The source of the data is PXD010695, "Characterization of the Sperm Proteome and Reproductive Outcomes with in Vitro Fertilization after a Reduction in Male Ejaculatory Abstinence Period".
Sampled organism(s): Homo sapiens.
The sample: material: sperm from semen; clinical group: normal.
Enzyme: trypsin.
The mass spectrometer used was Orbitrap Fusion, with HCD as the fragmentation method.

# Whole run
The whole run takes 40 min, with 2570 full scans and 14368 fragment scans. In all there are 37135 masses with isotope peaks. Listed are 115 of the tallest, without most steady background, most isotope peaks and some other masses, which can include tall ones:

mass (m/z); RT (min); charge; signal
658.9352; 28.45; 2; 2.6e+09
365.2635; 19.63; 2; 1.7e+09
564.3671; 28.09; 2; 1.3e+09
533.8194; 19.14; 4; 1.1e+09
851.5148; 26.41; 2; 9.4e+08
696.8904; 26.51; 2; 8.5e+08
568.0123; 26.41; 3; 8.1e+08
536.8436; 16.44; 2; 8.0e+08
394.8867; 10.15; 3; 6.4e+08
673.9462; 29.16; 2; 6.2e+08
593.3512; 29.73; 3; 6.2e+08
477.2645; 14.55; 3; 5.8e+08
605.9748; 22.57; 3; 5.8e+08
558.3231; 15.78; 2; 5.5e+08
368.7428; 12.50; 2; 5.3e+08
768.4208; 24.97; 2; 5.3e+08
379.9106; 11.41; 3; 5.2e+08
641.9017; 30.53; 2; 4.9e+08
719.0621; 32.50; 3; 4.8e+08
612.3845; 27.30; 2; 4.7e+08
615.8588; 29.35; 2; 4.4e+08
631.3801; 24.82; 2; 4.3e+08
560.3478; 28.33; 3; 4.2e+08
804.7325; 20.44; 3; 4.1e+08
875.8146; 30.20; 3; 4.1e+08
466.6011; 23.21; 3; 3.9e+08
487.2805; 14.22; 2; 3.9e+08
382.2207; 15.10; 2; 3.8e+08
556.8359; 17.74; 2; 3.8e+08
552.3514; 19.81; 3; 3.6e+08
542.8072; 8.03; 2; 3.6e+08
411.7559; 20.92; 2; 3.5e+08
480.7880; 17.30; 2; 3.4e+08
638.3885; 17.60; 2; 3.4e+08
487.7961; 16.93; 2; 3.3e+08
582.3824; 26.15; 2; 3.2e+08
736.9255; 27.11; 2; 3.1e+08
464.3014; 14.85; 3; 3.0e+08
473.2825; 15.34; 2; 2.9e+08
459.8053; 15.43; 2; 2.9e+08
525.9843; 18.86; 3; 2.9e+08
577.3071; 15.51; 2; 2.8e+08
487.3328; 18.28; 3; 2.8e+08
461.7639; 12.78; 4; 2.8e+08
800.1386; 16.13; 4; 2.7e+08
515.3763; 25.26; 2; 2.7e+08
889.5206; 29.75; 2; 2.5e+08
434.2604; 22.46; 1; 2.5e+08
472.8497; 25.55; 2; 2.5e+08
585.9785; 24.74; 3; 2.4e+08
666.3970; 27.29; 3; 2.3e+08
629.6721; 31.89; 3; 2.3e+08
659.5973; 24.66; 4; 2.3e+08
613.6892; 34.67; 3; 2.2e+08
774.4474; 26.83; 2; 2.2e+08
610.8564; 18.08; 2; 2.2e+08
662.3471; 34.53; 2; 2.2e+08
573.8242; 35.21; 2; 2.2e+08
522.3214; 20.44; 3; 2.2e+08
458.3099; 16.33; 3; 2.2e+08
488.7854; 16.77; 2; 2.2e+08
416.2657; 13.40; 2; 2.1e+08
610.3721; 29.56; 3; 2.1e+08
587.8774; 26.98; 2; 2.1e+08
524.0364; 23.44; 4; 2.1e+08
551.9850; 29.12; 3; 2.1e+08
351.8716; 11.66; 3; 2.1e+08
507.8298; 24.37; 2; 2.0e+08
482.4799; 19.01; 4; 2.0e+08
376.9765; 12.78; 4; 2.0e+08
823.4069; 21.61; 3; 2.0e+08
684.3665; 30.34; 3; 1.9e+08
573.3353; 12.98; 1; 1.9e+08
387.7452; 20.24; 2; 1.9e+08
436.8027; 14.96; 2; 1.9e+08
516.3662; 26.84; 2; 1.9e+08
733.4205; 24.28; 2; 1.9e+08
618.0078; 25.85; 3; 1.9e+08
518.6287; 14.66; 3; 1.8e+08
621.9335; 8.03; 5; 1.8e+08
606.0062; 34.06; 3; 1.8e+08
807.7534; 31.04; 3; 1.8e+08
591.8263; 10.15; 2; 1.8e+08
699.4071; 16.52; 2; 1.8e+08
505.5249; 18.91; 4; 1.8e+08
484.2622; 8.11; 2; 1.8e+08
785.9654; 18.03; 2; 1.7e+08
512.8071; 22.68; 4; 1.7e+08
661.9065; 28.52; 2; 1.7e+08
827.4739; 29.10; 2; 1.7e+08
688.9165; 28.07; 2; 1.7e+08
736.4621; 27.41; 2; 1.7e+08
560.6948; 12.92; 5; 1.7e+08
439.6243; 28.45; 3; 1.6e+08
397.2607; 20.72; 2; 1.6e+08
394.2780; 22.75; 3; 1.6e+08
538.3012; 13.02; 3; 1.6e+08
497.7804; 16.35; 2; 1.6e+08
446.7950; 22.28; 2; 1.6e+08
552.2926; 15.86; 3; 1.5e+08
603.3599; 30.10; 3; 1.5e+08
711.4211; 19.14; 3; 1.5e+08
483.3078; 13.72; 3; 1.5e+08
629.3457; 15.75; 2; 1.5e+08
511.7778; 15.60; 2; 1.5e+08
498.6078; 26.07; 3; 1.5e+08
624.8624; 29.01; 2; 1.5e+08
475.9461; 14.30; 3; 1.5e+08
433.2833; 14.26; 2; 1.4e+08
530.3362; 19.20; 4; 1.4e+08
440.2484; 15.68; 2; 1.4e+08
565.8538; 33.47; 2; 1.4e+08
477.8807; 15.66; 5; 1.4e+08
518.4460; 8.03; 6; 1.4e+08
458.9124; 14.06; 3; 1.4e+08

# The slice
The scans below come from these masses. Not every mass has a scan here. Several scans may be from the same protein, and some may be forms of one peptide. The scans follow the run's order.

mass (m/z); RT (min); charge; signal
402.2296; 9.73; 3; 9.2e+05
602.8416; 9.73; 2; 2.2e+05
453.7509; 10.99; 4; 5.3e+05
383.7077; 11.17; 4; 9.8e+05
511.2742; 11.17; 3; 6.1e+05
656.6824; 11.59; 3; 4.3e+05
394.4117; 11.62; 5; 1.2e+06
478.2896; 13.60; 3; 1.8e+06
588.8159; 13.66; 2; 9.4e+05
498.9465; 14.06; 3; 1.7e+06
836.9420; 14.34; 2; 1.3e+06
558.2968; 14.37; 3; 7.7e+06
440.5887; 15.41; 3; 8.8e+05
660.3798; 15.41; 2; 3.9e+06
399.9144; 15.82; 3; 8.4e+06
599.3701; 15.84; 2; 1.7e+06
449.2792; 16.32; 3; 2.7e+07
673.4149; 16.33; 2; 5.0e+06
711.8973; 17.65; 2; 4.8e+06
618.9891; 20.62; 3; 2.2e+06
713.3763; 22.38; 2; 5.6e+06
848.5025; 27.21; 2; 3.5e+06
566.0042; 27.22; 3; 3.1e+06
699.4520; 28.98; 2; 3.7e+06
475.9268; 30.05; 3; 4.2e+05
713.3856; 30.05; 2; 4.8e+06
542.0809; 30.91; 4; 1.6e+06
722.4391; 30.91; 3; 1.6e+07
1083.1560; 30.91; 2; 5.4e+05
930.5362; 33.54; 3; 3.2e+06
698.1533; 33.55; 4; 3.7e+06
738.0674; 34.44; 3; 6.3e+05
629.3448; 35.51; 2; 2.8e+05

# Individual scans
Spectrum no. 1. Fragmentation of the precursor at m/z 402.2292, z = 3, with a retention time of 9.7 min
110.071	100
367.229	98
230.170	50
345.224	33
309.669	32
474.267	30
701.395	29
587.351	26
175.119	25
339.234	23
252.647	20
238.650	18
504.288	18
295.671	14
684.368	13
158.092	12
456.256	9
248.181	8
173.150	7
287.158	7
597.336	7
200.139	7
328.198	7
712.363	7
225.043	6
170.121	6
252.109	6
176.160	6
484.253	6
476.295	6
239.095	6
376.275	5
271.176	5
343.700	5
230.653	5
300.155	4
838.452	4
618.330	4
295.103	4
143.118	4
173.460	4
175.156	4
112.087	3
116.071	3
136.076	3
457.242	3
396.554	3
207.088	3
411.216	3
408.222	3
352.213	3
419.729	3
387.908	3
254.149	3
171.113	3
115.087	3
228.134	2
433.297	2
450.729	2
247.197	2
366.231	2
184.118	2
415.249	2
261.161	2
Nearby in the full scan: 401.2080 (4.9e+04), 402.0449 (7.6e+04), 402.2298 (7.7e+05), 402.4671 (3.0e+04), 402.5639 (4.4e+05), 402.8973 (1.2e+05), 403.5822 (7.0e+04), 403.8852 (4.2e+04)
Identified fragments:
175.12 → y1
345.22 → y3
474.27 → y4
587.35 → y5
701.40 → y6
838.45 → y7
419.73 → y7++
367.23 → b1
184.12 → b1++
504.29 → b2
252.65 → b2++
618.33 → b3
309.67 → b3++
158.09 → y1-NH3
271.18 → y2-NH3
328.20 → y3-NH3
456.26 → y4-H2O
457.24 → y4-NH3
684.37 → y6-NH3
411.22 → y7-NH3++
450.73 → b6-NH3++
339.23 → a1
476.30 → a2
396.55 → prec-NH3+++
143.12 → internal GL-CO
171.11 → internal GL
200.14 → internal NL-CO
228.13 → internal NL
252.11 → internal HN
300.16 → internal LEG
110.07 → immonium H
112.09 → immonium R-NH3
230.17 → tag ion
Putative peptide: (tmt)-HHNLEGLR (prob. 99%)
From: IQ motif and ubiquitin-like domain-containing protein (IQUB, Q8NA54)

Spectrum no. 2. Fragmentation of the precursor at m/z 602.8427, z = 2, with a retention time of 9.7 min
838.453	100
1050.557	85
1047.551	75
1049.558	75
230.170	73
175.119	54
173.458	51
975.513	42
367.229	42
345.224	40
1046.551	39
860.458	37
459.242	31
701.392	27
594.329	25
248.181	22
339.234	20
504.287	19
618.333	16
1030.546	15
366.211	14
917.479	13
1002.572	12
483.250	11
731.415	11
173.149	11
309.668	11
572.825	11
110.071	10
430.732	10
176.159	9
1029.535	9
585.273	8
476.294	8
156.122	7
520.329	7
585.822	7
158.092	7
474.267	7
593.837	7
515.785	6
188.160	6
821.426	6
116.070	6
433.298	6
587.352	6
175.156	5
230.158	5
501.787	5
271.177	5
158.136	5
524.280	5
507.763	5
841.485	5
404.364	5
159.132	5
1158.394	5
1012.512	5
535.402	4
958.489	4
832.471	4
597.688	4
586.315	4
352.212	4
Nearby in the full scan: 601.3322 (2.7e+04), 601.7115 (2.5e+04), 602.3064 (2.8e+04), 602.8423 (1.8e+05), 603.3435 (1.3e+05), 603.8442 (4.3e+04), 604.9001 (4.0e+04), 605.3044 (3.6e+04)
Same neutral mass as scan 1, at another charge and at about the same time. Recurring here: scan 1's b2, b3, y1, y3, y4, y5, y6 and y7.
Identified fragments:
175.12 → y1
345.22 → y3
474.27 → y4
587.35 → y5
701.39 → y6
838.45 → y7
367.23 → b1
504.29 → b2
618.33 → b3
731.42 → b4
366.21 → b4++
860.46 → b5
430.73 → b5++
917.48 → b6
459.24 → b6++
515.79 → b7++
158.09 → y1-NH3
271.18 → y2-NH3
821.43 → y7-NH3
339.23 → a1
476.29 → a2
593.84 → prec-H2O++
594.33 → prec-NH3++
110.07 → immonium H
230.17 → tag ion
Putative peptide: (tmt)-HHNLEGLR (prob. 99%)
From: IQ motif and ubiquitin-like domain-containing protein (IQUB, Q8NA54)

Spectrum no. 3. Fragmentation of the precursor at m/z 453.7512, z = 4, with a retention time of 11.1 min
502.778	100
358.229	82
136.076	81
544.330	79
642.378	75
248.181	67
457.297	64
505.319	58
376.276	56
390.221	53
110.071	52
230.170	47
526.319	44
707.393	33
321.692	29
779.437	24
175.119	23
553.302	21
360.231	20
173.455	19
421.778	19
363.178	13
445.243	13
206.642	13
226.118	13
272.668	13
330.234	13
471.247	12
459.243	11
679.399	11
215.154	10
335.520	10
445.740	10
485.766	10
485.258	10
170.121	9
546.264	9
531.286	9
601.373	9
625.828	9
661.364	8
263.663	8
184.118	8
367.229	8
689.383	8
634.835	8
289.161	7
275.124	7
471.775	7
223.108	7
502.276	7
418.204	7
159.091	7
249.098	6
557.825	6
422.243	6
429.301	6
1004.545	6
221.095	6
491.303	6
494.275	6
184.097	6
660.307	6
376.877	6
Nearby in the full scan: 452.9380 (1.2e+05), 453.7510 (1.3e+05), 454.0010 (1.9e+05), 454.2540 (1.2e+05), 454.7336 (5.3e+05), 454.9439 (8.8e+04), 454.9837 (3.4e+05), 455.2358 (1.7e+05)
Identified fragments:
376.28 → y1
505.32 → y2
642.38 → y3
321.69 → y3++
779.44 → y4
390.22 → y4++
1004.55 → y6
502.78 → y6++
335.52 → y6+++
553.30 → y7++
634.84 → y8++
358.23 → b1
457.30 → b2
544.33 → b3
707.39 → b4
445.24 → y5-H2O++
445.74 → y5-NH3++
625.83 → y8-H2O++
526.32 → b3-H2O
689.38 → b4-H2O
330.23 → a1
429.30 → a2
679.40 → a4
226.12 → internal PQ
275.12 → internal HH
363.18 → internal PQH
110.07 → immonium H
136.08 → immonium Y
230.17 → tag ion
Putative peptide: (tmt)-QVSYTPQHHEK(tmt) (prob. 99%)
From: IQ motif and ubiquitin-like domain-containing protein (IQUB, Q8NA54)

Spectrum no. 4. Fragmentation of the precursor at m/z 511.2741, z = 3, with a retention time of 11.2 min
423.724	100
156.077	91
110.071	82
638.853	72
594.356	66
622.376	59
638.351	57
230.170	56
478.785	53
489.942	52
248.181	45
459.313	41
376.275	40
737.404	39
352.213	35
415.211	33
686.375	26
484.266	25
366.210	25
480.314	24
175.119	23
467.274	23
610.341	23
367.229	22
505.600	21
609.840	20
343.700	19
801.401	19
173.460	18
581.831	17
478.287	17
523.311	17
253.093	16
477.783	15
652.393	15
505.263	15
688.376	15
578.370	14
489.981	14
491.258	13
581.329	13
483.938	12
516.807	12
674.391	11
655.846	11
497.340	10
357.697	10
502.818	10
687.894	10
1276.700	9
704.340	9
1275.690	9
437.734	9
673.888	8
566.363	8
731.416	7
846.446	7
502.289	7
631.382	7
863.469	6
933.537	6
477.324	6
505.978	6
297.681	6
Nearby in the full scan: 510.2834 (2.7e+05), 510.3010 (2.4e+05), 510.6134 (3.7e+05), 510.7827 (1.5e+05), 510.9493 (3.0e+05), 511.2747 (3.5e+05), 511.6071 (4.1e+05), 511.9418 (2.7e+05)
Identified fragments:
376.28 → y1
523.31 → y2
686.38 → y3
801.40 → y4
367.23 → b1
480.31 → b2
594.36 → b3
297.68 → b3++
731.42 → b4
366.21 → b4++
846.45 → b5
423.72 → b5++
459.31 → y2-CH4SO
622.38 → y3-CH4SO
737.40 → y4-CH4SO
357.70 → b4-NH3++
415.21 → b5-NH3++
566.36 → a3
489.94 → prec-CH4SO+++
505.60 → prec-NH3+++
110.07 → immonium H
230.17 → tag ion
Putative peptide: (tmt)-HLNHDYM(ox)K(tmt) (prob. 99%)
From: Protein Niban 1 (NIBAN1, Q9BZQ8)

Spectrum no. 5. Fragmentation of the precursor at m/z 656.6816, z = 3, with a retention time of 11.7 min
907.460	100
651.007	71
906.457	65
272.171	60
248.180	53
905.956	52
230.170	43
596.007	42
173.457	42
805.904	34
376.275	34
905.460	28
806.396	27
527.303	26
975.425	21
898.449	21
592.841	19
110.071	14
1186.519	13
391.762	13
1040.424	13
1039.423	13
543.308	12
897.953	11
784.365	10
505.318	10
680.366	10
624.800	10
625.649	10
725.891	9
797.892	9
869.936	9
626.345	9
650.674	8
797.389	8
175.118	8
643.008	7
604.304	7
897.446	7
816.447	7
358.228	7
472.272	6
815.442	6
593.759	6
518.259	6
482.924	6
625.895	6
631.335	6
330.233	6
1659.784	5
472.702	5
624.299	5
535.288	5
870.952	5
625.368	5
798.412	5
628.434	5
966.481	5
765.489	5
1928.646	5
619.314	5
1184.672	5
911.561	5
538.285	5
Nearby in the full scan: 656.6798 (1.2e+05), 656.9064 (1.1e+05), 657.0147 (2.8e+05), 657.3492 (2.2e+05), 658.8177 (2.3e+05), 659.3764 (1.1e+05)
Identified fragments:
376.28 → y1
391.76 → y4++
911.56 → y5
1184.67 → y7
592.84 → y7++
725.89 → y9++
805.90 → y10++
358.23 → b1
518.26 → b2
784.37 → b4
472.70 → b5++
1186.52 → b7
593.76 → b7++
628.43 → y3-NH3
765.49 → y4-NH3
797.39 → y10-NH3++
330.23 → a1
650.67 → prec-H2O+++
651.01 → prec-NH3+++
110.07 → immonium H
230.17 → tag ion
797.89 → y10-NH3++ M+1
Putative peptide: (tmt)-QC(cam)HEC(cam)IEHIRK(tmt) (prob. 99%)
From: Probable serine carboxypeptidase CPVL (CPVL, Q9H3G5)

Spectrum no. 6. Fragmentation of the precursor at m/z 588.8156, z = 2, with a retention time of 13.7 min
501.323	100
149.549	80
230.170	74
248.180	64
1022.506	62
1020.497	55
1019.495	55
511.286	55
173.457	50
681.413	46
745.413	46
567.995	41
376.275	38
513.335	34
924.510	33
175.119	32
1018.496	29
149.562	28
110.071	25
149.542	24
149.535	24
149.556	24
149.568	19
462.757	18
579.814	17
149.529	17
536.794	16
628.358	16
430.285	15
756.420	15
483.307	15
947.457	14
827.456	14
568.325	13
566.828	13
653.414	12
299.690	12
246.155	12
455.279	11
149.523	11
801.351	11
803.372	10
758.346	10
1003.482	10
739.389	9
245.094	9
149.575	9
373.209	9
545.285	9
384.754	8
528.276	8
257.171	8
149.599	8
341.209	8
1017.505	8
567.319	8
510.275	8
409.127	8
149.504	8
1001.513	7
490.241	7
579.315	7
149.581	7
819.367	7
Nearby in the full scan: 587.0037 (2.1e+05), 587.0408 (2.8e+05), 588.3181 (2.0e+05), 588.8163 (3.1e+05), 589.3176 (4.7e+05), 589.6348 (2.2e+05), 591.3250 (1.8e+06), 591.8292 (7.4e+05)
Identified fragments: none made
Putative peptide: unidentified
Seems to contain ions of: (tmt)-TVAPM(ox)PPAQDHK(tmt), charge 3, m/z 589.33; its peaks: y1 376.28, b2 430.29, b3 501.32, y2 513.34, y3 628.36, b5 745.41, y4 756.42, y5 827.46, y6 924.51

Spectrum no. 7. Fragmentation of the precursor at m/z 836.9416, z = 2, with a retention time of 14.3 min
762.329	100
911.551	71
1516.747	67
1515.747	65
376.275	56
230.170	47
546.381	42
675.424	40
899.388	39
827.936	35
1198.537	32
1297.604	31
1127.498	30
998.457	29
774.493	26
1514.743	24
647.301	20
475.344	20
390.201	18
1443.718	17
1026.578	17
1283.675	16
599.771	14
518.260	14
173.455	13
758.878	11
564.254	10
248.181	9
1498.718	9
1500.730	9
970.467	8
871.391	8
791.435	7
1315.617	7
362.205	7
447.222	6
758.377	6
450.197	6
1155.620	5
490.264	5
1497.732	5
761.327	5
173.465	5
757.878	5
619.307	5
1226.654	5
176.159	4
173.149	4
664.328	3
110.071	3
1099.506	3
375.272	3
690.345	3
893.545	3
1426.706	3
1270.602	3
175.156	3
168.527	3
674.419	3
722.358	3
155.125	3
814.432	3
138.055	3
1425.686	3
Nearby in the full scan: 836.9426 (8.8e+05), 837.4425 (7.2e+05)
Identified fragments:
376.28 → y1
475.34 → y2
546.38 → y3
675.42 → y4
774.49 → y5
911.55 → y6
1026.58 → y7
1155.62 → y8
1226.65 → y9
1283.68 → y10
390.20 → b1
447.22 → b2
518.26 → b3
647.30 → b4
762.33 → b5
899.39 → b6
450.20 → b6++
998.46 → b7
1127.50 → b8
564.25 → b8++
1198.54 → b9
599.77 → b9++
1297.60 → b10
893.55 → y6-H2O
362.21 → a1
490.26 → a3
619.31 → a4
871.39 → a6
970.47 → a7
1099.51 → a8
827.94 → prec-H2O++
110.07 → immonium H
230.17 → tag ion
Putative peptide: (tmt)-C(cam)GAEDHVEAVK(tmt) (prob. 99%)
From: Alanyl-tRNA editing protein Aarsd1 (AARSD1, Q9BTE6)

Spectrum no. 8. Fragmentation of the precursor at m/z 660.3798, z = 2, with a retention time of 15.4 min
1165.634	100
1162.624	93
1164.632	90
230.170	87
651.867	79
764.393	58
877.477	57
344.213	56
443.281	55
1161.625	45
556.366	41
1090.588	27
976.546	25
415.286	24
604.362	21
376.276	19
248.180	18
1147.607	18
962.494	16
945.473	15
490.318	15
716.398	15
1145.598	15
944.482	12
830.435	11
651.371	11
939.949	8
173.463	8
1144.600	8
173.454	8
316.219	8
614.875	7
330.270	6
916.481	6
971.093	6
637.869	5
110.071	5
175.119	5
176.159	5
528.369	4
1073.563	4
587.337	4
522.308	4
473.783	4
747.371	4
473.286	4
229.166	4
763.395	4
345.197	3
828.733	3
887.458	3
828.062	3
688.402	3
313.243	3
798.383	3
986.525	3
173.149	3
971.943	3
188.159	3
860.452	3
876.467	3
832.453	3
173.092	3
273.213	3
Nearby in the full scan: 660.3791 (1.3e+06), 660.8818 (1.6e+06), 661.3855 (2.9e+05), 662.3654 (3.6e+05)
Identified fragments:
376.28 → y1
490.32 → y2
604.36 → y3
764.39 → y4
877.48 → y5
976.55 → y6
344.21 → b1
443.28 → b2
556.37 → b3
716.40 → b4
830.44 → b5
944.48 → b6
587.34 → y3-NH3
747.37 → y4-NH3
860.45 → y5-NH3
316.22 → a1
415.29 → a2
528.37 → a3
688.40 → a4
916.48 → a6
651.37 → prec-H2O++
651.87 → prec-NH3++
230.17 → tag ion
Putative peptide: (tmt)-NVIC(cam)NNK(tmt) (prob. 99%)
From: Arrestin domain-containing protein 5 (ARRDC5, A6NEK1)

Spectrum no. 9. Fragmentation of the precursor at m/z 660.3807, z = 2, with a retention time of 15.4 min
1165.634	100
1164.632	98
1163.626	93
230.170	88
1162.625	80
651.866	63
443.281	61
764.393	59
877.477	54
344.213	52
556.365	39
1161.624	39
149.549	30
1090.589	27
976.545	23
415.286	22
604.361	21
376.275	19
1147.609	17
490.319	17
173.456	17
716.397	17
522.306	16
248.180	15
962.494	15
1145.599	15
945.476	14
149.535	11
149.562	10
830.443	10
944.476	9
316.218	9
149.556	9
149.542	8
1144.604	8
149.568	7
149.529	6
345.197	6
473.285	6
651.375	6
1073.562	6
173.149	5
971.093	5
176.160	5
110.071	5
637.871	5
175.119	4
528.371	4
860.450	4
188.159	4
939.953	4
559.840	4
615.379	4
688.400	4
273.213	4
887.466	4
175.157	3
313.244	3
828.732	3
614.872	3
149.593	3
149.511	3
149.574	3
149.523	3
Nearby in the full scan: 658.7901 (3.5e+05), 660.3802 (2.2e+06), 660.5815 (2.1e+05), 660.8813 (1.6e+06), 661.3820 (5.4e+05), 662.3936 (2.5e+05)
The same precursor as scan 8 and at about the same time. Recurring here: scan 8's b5, b6, y1, y2, y3, y4, y5 and y6.
Identified fragments:
376.28 → y1
490.32 → y2
604.36 → y3
764.39 → y4
877.48 → y5
976.55 → y6
344.21 → b1
443.28 → b2
556.37 → b3
716.40 → b4
830.44 → b5
944.48 → b6
860.45 → y5-NH3
316.22 → a1
415.29 → a2
528.37 → a3
688.40 → a4
651.38 → prec-H2O++
651.87 → prec-NH3++
230.17 → tag ion
Putative peptide: (tmt)-NVIC(cam)NNK(tmt) (prob. 99%)
From: Arrestin domain-containing protein 5 (ARRDC5, A6NEK1)

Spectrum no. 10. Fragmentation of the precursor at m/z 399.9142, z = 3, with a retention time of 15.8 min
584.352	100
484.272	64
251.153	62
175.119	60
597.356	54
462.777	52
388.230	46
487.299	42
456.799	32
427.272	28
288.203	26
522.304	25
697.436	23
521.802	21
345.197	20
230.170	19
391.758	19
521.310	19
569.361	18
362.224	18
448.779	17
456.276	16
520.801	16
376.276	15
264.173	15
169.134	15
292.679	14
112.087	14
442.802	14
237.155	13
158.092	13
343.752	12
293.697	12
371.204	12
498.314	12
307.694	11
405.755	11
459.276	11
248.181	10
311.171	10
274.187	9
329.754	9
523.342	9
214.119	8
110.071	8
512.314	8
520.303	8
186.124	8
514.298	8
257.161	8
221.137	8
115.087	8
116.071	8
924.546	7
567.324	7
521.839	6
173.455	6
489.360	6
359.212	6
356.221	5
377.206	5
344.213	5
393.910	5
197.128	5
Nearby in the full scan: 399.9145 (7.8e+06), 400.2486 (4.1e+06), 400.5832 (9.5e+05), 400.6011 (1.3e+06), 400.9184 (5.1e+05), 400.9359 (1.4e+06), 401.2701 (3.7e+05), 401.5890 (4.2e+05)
Identified fragments:
175.12 → y1
274.19 → y2
388.23 → y3
487.30 → y4
584.35 → y5
292.68 → y5++
697.44 → y6
427.27 → y7++
345.20 → b1
251.15 → b2++
307.69 → b3++
356.22 → b4++
405.76 → b5++
924.55 → b6
462.78 → b6++
512.31 → b7++
158.09 → y1-NH3
257.16 → y2-NH3
371.20 → y3-NH3
567.32 → y5-NH3
484.27 → b2-NH3
597.36 → b3-NH3
393.91 → prec-H2O+++
169.13 → internal PV-CO
186.12 → internal VN-CO
197.13 → internal PV
214.12 → internal VN
311.17 → internal PVN
112.09 → immonium R-NH3
230.17 → tag ion
Putative peptide: (tmt)-DRLPVNVR (prob. 99%)
From: Alanyl-tRNA editing protein Aarsd1 (AARSD1, Q9BTE6)

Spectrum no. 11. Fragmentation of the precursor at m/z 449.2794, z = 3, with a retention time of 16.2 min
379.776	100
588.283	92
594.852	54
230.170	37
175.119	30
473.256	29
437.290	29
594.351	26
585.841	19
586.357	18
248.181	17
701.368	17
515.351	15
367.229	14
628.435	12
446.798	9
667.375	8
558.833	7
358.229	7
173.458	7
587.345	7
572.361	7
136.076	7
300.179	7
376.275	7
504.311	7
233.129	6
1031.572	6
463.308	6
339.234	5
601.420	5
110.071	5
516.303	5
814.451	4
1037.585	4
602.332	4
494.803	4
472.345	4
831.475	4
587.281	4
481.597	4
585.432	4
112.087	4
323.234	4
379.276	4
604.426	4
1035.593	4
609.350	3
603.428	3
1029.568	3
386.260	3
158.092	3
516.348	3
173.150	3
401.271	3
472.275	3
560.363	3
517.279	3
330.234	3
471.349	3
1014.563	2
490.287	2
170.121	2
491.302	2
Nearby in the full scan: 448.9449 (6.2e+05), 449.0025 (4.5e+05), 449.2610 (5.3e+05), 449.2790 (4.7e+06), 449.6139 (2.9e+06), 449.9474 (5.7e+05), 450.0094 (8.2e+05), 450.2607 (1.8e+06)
Identified fragments:
175.12 → y1
323.23 → y3++
379.78 → y4++
437.29 → y5++
494.80 → y6++
358.23 → b1
473.26 → b2
588.28 → b3
701.37 → b4
814.45 → b5
586.36 → b6++
158.09 → y1-NH3
515.35 → y2-NH3
628.44 → y3-NH3
330.23 → a1
471.35 → internal LK(tmt)
112.09 → immonium R-NH3
230.17 → tag ion
Putative peptide: (tmt)-QDDILK(tmt)R (prob. 99%)
From: Aminoacyl tRNA synthase complex-interacting multifunctional protein 2 (AIMP2, Q13155)

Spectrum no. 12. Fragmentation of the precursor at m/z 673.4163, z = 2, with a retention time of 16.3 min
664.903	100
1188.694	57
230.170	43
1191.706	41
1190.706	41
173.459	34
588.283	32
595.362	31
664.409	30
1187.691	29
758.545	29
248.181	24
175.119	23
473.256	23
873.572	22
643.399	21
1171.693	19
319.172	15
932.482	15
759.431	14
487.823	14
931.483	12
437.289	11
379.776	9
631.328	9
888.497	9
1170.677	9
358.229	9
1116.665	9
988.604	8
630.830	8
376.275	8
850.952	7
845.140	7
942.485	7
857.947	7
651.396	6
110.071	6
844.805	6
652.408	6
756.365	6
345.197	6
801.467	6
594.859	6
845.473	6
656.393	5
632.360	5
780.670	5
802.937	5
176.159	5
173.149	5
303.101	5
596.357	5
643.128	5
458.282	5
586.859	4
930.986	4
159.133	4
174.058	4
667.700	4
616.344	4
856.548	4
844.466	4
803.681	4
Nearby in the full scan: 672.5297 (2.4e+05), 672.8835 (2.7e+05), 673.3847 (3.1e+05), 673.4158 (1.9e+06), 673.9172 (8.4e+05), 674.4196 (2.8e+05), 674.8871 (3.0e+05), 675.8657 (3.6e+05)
The same neutral mass as scan 11, in a different charge state and at about the same time. Shared peaks include scan 11's b1, b2, b3, y1, y4++ and y5++.
Identified fragments:
175.12 → y1
758.55 → y4
379.78 → y4++
873.57 → y5
437.29 → y5++
988.60 → y6
358.23 → b1
473.26 → b2
588.28 → b3
856.55 → y5-NH3
664.41 → prec-H2O++
664.90 → prec-NH3++
230.17 → tag ion
Putative peptide: (tmt)-QDDILK(tmt)R (prob. 90%)
From: Aminoacyl tRNA synthase complex-interacting multifunctional protein 2 (AIMP2, Q13155)

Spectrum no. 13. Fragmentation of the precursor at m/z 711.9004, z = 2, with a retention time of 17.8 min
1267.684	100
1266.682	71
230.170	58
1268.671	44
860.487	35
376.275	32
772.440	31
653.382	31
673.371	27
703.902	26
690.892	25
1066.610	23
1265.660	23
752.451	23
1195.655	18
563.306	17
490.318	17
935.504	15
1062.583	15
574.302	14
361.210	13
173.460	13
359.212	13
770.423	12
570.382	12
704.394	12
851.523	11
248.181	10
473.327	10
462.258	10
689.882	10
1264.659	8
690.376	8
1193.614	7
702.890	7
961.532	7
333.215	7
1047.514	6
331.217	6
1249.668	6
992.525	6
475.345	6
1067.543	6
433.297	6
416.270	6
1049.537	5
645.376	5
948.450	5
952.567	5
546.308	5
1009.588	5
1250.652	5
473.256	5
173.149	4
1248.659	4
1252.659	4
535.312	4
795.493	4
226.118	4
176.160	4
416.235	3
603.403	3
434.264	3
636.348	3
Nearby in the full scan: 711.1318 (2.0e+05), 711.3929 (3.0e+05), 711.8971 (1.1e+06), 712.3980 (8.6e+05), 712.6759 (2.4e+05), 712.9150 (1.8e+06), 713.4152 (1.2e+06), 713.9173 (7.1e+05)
Identified fragments:
376.28 → y1
475.35 → y2
603.40 → y3
860.49 → y5
961.53 → y6
1062.58 → y7
361.21 → b1
462.26 → b2
563.31 → b3
948.45 → b6
1047.51 → b7
333.22 → a1
434.26 → a2
535.31 → a3
702.89 → prec-H2O++
230.17 → tag ion
Putative peptide: (tmt)-MTTPC(cam)QVK(tmt) (prob. 99%)
From: Ankyrin repeat domain-containing protein 45 (ANKRD45, Q5TZF3)

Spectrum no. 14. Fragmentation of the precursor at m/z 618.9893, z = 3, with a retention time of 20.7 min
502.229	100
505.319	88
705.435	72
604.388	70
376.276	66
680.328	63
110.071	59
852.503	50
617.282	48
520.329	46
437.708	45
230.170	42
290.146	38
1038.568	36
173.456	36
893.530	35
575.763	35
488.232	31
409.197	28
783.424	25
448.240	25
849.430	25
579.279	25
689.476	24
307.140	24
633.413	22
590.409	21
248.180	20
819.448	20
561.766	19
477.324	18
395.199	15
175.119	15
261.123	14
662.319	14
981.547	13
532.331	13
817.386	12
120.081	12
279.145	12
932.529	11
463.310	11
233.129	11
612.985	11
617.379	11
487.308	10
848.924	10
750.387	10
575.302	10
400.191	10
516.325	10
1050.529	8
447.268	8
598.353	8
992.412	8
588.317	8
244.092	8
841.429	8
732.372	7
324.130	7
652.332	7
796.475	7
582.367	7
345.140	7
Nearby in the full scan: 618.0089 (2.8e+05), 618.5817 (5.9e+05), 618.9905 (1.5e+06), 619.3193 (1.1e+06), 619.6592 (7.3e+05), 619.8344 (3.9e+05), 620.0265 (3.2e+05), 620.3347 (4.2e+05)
Identified fragments:
376.28 → y1
505.32 → y2
604.39 → y3
705.44 → y4
852.50 → y5
981.55 → y6
1038.57 → y7
588.32 → y8++
448.24 → b1
579.28 → b2
680.33 → b3
817.39 → b4
409.20 → b4++
437.71 → b5++
502.23 → b6++
575.76 → b7++
487.31 → y2-H2O
662.32 → b3-H2O
400.19 → b4-H2O++
617.28 → b8-H2O++
652.33 → a3
612.99 → prec-H2O+++
324.13 → internal HGE
110.07 → immonium H
120.08 → immonium F
230.17 → tag ion
Putative peptide: (tmt)-W(diox)MTHGEFTVEK(tmt) (prob. 90%)
From: A-kinase anchor protein 14 (AKAP14, Q86UN6)

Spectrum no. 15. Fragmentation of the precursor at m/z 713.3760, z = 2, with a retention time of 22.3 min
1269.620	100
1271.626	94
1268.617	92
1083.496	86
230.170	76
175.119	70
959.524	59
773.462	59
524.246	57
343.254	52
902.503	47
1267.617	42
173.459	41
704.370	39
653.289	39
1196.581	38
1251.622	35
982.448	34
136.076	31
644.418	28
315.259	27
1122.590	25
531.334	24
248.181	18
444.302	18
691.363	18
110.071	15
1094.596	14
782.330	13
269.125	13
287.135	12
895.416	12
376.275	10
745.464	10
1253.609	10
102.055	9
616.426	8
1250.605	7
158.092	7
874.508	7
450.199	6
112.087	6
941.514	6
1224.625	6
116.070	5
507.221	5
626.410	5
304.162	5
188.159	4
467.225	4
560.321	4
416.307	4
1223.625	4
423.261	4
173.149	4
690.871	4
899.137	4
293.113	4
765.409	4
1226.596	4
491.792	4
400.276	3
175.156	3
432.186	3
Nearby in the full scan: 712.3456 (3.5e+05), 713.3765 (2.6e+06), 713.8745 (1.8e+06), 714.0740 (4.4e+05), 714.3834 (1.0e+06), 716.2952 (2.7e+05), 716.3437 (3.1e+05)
Identified fragments:
175.12 → y1
304.16 → y2
467.23 → y3
524.25 → y4
653.29 → y5
782.33 → y6
895.42 → y7
982.45 → y8
1083.50 → y9
343.25 → b1
444.30 → b2
531.33 → b3
644.42 → b4
773.46 → b5
902.50 → b6
959.52 → b7
1122.59 → b8
1251.62 → b9
158.09 → y1-NH3
287.14 → y2-NH3
450.20 → y3-NH3
507.22 → y4-NH3
626.41 → b4-H2O
941.51 → b7-H2O
315.26 → a1
416.31 → a2
616.43 → a4
745.46 → a5
874.51 → a6
1094.60 → a8
704.37 → prec-H2O++
293.11 → internal YE
102.06 → immonium E
112.09 → immonium R-NH3
136.08 → immonium Y
230.17 → tag ion
Putative peptide: (tmt)-LTSIEEGYER (prob. 99%)
From: IQ motif and ubiquitin-like domain-containing protein (IQUB, Q8NA54)

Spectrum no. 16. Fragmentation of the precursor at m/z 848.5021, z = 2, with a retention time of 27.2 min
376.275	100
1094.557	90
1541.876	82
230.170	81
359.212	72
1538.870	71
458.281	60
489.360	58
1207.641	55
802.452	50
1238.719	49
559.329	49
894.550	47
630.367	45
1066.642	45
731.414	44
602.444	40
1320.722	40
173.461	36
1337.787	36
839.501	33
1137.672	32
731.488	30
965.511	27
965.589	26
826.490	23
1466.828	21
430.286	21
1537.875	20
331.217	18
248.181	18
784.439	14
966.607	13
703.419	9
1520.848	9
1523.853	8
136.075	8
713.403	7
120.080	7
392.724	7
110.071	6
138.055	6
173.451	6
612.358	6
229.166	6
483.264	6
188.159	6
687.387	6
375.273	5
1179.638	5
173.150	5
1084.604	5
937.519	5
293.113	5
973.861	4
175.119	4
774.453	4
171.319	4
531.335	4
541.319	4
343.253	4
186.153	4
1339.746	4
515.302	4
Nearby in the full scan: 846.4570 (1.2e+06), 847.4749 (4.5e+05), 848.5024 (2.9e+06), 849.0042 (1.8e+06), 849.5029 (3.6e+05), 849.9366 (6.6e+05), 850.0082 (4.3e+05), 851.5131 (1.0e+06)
Identified fragments:
376.28 → y1
489.36 → y2
602.44 → y3
731.49 → y4
894.55 → y5
965.59 → y6
1066.64 → y7
1137.67 → y8
1238.72 → y9
1337.79 → y10
359.21 → b1
458.28 → b2
559.33 → b3
630.37 → b4
731.41 → b5
802.45 → b6
965.51 → b7
1094.56 → b8
1207.64 → b9
1320.72 → b10
541.32 → b3-H2O
612.36 → b4-H2O
713.40 → b5-H2O
784.44 → b6-H2O
331.22 → a1
430.29 → a2
531.34 → a3
703.42 → a5
774.45 → a6
937.52 → a7
839.50 → prec-H2O++
293.11 → internal YE
136.08 → immonium Y
230.17 → tag ion
Putative peptide: (tmt)-EVTATAYEIIK(tmt) (prob. 99%)
From: L-lactate dehydrogenase A-like 6B (LDHAL6B, Q9BYZ2)

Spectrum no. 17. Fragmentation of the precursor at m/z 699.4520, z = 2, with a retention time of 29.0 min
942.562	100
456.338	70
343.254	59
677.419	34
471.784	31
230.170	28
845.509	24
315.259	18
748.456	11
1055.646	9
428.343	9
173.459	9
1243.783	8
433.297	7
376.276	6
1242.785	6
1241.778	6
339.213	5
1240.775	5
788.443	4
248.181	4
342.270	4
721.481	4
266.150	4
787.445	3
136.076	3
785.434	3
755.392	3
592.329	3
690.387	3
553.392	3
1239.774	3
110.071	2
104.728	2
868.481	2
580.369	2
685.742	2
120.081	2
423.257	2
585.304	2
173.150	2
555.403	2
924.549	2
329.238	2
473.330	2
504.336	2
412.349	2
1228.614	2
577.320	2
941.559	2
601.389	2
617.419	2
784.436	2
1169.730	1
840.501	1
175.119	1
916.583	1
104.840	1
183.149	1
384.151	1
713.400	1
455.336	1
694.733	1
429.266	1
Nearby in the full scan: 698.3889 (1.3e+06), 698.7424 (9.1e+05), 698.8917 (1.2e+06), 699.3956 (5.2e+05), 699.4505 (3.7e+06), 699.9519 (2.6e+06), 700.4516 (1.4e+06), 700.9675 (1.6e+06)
Identified fragments:
376.28 → y1
433.30 → y2
580.37 → y3
677.42 → y4
339.21 → y4++
748.46 → y5
845.51 → y6
423.26 → y6++
942.56 → y7
471.78 → y7++
1055.65 → y8
343.25 → b1
456.34 → b2
553.39 → b3
721.48 → b5
315.26 → a1
428.34 → a2
266.15 → internal PPA
120.08 → immonium F
230.17 → tag ion
Putative peptide: (tmt)-IIPPAPFGK(tmt) (prob. 99%)
From: Uncharacterized protein C6orf163 (C6orf163, Q5TEZ5)

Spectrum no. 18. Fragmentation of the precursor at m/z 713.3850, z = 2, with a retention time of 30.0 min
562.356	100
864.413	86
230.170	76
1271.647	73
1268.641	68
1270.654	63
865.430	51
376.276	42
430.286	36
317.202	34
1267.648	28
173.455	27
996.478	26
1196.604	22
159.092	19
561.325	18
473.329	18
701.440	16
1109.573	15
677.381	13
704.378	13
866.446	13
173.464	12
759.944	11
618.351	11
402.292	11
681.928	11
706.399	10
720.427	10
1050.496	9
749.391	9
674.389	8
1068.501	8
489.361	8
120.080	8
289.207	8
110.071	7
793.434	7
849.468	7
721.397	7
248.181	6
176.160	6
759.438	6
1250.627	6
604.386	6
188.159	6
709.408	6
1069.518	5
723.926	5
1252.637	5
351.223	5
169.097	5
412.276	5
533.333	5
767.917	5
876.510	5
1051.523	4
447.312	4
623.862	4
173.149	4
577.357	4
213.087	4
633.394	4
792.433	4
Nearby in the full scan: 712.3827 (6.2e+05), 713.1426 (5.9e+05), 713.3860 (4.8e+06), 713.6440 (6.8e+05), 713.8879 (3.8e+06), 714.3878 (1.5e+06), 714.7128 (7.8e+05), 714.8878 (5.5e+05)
Identified fragments:
376.28 → y1
562.36 → y2
677.38 → y3
865.43 → y5
996.48 → y6
1109.57 → y7
317.20 → b1
430.29 → b2
561.33 → b3
618.35 → b4
749.39 → b5
864.41 → b6
1050.50 → b7
412.28 → b2-H2O
289.21 → a1
402.29 → a2
533.33 → a3
721.40 → a5
704.38 → prec-H2O++
159.09 → immonium W
230.17 → tag ion
Putative peptide: (tmt)-SLMGMDWK(tmt) (prob. 99%)
From: Probable serine carboxypeptidase CPVL (CPVL, Q9H3G5)

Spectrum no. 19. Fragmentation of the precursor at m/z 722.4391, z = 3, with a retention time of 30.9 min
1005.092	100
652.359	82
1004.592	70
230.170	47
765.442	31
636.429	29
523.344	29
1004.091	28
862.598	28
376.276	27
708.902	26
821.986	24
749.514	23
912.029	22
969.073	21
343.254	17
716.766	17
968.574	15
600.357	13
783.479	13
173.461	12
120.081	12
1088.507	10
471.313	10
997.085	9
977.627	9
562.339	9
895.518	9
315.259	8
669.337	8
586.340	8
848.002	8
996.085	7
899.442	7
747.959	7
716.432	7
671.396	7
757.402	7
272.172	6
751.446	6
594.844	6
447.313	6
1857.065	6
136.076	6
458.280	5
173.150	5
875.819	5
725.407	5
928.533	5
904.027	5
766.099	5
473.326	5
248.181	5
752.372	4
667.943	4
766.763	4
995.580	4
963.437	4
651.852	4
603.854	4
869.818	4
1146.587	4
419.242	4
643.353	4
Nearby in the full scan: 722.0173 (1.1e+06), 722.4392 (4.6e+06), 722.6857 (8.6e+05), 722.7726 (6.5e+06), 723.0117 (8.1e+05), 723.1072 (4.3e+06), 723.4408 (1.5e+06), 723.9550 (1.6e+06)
Identified fragments:
376.28 → y1
523.34 → y2
636.43 → y3
749.51 → y4
862.60 → y5
977.63 → y6
667.94 → y7++
747.96 → y8++
783.48 → y9++
848.00 → y10++
912.03 → y11++
343.25 → b1
471.31 → b2
600.36 → b3
671.40 → b4
594.84 → b6++
652.36 → b7++
708.90 → b8++
765.44 → b9++
821.99 → b10++
895.52 → b11++
643.35 → b7-H2O++
315.26 → a1
716.43 → prec-H2O+++
716.77 → prec-NH3+++
120.08 → immonium F
230.17 → tag ion
Putative peptide: (tmt)-LQEAC(cam)K(tmt)DILLFK(tmt) (prob. 99%)
From: cAMP-dependent protein kinase type II-alpha regulatory subunit (PRKAR2A, P13861) (or a close relative)

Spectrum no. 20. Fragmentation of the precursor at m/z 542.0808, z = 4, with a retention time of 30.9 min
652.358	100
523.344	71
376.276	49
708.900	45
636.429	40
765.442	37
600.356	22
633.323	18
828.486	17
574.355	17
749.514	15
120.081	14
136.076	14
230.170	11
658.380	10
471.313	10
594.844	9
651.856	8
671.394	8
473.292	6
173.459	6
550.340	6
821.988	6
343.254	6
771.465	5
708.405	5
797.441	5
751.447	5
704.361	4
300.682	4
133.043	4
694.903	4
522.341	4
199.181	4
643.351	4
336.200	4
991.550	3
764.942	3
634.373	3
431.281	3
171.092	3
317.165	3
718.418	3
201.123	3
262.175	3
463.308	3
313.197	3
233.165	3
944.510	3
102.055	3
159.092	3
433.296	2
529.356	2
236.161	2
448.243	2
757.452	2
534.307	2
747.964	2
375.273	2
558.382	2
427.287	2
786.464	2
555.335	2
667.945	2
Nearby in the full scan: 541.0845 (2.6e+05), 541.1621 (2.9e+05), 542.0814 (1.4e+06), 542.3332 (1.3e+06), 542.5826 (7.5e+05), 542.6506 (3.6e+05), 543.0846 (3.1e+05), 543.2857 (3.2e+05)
Same neutral mass as scan 19, at another charge and at about the same time. Shared peaks include scan 19's b9++, b10++, y1, y2, y3, y4, y7++ and y8++.
Identified fragments:
376.28 → y1
523.34 → y2
262.18 → y2++
636.43 → y3
749.51 → y4
667.95 → y7++
747.96 → y8++
343.25 → b1
471.31 → b2
600.36 → b3
671.39 → b4
594.84 → b6++
652.36 → b7++
708.90 → b8++
765.44 → b9++
821.99 → b10++
643.35 → b7-H2O++
473.29 → internal K(tmt)D
633.32 → internal C(cam)K(tmt)D
704.36 → internal AC(cam)K(tmt)D
102.06 → immonium E
120.08 → immonium F
133.04 → immonium C(cam)
230.17 → tag ion
Putative peptide: (tmt)-LQEAC(cam)K(tmt)DILLFK(tmt) (prob. 99%)
From: cAMP-dependent protein kinase type II-alpha regulatory subunit (PRKAR2A, P13861) (or a close relative)

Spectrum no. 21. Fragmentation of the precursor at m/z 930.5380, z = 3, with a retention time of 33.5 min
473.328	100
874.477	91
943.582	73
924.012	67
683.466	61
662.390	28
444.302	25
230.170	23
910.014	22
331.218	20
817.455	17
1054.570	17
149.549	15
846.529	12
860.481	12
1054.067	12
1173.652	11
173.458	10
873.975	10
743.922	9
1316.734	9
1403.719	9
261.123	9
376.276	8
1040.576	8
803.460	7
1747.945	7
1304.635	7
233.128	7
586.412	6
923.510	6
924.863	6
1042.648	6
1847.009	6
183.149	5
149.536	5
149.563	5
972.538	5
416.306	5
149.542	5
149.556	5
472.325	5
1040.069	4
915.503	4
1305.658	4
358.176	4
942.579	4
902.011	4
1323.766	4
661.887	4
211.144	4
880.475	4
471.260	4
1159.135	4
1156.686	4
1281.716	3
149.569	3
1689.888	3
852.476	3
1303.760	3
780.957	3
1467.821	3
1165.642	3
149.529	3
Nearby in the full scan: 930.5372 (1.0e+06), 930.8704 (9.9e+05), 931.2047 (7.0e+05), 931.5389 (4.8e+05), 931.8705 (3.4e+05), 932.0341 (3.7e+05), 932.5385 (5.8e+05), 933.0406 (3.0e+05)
Identified fragments:
376.28 → y1
473.33 → y2
586.41 → y3
683.47 → y4
846.53 → y5
943.58 → y6
1042.65 → y7
1156.69 → y8
1303.76 → y9
1173.65 → y15++
331.22 → b1
444.30 → b2
1323.77 → b7
662.39 → b7++
743.92 → b8++
817.46 → b9++
1747.95 → b10
874.48 → b10++
1847.01 → b11
924.01 → b11++
972.54 → b12++
1054.07 → b13++
1159.14 → b15++
915.50 → b11-NH3++
416.31 → a2
924.86 → prec-NH3+++
183.15 → internal LP-CO
211.14 → internal LP
233.13 → internal PY-CO
261.12 → internal PY
358.18 → internal PYP
471.26 → internal PYPL
880.48 → internal PFYK(tmt)D
230.17 → tag ion
1054.57 → b13++ M+1
Putative peptide: (tmt)-TLPFYK(tmt)DYFNVPYPLPK(tmt) (prob. 99%)
From: Puromycin-sensitive aminopeptidase (NPEPPS, P55786) (or a close relative)

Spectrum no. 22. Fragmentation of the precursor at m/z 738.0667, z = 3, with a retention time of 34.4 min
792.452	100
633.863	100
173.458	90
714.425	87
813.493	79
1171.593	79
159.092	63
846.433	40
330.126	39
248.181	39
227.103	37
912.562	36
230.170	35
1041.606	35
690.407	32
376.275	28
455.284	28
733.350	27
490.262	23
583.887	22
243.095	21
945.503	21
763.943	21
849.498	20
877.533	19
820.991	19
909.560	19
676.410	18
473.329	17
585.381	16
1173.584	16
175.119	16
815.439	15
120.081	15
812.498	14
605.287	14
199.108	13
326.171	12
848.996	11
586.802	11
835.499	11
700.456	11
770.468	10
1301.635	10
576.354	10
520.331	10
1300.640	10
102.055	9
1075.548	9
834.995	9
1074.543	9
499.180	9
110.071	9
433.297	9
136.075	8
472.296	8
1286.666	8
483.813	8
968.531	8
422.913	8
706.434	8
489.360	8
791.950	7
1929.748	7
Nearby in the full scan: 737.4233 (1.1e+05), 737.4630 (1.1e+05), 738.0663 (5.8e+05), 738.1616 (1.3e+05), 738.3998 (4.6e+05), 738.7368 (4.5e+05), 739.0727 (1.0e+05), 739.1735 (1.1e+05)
Identified fragments:
175.12 → y1
490.26 → y4
605.29 → y5
733.35 → y6
846.43 → y7
945.50 → y8
1074.54 → y9
1171.59 → y10
1300.64 → y11
472.30 → b2
585.38 → b3
714.43 → b4
813.49 → b5
912.56 → b6
1041.61 → b7
326.17 → internal VEP
455.28 → internal LLEV
102.06 → immonium E
230.17 → tag ion
1075.55 → y9 M+1
1301.64 → y11 M+1
Putative peptide: (tmt)-ELLEVVEPEVLQDSLDR (prob. 99%)
From: NBPF family member NBPF8 (NBPF8, Q3BBV2) (or a close relative)

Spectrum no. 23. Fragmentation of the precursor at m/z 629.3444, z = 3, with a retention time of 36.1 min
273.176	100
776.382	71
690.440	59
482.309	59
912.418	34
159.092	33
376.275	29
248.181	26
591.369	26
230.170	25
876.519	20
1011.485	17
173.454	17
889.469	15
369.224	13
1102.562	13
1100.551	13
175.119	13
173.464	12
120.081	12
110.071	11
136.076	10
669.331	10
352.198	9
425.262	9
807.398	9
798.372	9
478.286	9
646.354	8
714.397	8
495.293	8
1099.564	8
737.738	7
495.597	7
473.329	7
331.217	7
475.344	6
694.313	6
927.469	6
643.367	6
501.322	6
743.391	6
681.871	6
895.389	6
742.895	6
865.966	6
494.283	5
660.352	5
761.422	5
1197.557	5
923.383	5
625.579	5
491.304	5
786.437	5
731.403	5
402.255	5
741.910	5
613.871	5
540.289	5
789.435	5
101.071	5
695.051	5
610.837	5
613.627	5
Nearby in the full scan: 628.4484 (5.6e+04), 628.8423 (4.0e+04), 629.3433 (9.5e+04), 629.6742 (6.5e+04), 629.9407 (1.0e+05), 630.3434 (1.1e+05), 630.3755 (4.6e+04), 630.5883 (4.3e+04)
Identified fragments: none made
Putative peptide: unidentified

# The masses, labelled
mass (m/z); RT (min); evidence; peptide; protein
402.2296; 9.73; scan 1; (tmt)-HHNLEGLR; IQUB
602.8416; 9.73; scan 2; (tmt)-HHNLEGLR; IQUB
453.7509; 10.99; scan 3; (tmt)-QVSYTPQHHEK(tmt); IQUB
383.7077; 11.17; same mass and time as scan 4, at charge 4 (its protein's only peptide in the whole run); (tmt)-HLNHDYM(ox)K(tmt); NIBAN1 (rests on one peptide)
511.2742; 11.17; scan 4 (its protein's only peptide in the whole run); (tmt)-HLNHDYM(ox)K(tmt); NIBAN1 (rests on one peptide)
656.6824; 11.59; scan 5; (tmt)-QC(cam)HEC(cam)IEHIRK(tmt); CPVL
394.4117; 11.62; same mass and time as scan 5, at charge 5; (tmt)-QC(cam)HEC(cam)IEHIRK(tmt); CPVL
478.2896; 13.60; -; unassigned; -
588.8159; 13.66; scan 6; unassigned; -
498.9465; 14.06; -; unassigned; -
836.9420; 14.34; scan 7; (tmt)-C(cam)GAEDHVEAVK(tmt); AARSD1
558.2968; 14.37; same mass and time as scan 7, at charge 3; (tmt)-C(cam)GAEDHVEAVK(tmt); AARSD1
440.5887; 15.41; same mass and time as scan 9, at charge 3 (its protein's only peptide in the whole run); (tmt)-NVIC(cam)NNK(tmt); ARRDC5 (rests on one peptide)
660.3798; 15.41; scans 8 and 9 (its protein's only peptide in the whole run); (tmt)-NVIC(cam)NNK(tmt); ARRDC5 (rests on one peptide)
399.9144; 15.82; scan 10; (tmt)-DRLPVNVR; AARSD1
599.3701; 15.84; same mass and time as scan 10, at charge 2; (tmt)-DRLPVNVR; AARSD1
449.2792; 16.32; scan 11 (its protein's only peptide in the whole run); (tmt)-QDDILK(tmt)R; AIMP2 (rests on one peptide)
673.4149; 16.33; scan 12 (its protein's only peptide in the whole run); (tmt)-QDDILK(tmt)R; AIMP2 (rests on one peptide)
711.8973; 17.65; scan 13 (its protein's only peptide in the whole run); (tmt)-MTTPC(cam)QVK(tmt); ANKRD45 (rests on one peptide)
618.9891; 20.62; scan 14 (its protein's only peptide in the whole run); (tmt)-W(diox)MTHGEFTVEK(tmt); AKAP14 (rests on one peptide)
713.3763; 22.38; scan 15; (tmt)-LTSIEEGYER; IQUB
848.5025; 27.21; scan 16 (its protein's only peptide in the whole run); (tmt)-EVTATAYEIIK(tmt); LDHAL6B (rests on one peptide)
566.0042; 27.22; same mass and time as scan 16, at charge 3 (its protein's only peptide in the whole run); (tmt)-EVTATAYEIIK(tmt); LDHAL6B (rests on one peptide)
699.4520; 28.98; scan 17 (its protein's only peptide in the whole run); (tmt)-IIPPAPFGK(tmt); C6orf163 (rests on one peptide)
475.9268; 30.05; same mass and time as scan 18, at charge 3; (tmt)-SLMGMDWK(tmt); CPVL
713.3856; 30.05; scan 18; (tmt)-SLMGMDWK(tmt); CPVL
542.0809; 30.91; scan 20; (tmt)-LQEAC(cam)K(tmt)DILLFK(tmt); PRKAR2A (or a close relative)
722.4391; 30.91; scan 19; (tmt)-LQEAC(cam)K(tmt)DILLFK(tmt); PRKAR2A (or a close relative)
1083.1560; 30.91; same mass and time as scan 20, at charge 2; (tmt)-LQEAC(cam)K(tmt)DILLFK(tmt); PRKAR2A (or a close relative)
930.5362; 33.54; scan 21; (tmt)-TLPFYK(tmt)DYFNVPYPLPK(tmt); NPEPPS (or a close relative)
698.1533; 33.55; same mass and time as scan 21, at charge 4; (tmt)-TLPFYK(tmt)DYFNVPYPLPK(tmt); NPEPPS (or a close relative)
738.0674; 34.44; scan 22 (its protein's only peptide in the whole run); (tmt)-ELLEVVEPEVLQDSLDR; NBPF8 (or a close relative) (rests on one peptide)
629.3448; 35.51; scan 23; unassigned; -

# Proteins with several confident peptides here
- Scans 1, 2, 3 and 15: 3 peptides of IQ motif and ubiquitin-like domain-containing protein (IQUB, Q8NA54). These scans cover residues 87-97, 554-561 and 726-735 of its 791 residues.
- Scans 5 and 18: 2 peptides of Probable serine carboxypeptidase CPVL (CPVL, Q9H3G5). These scans cover residues 270-280 and 399-406 of its 476 residues.
- Scans 7 and 10: 2 peptides of Alanyl-tRNA editing protein Aarsd1 (AARSD1, Q9BTE6). These scans cover residues 164-171 and 266-276 of its 412 residues.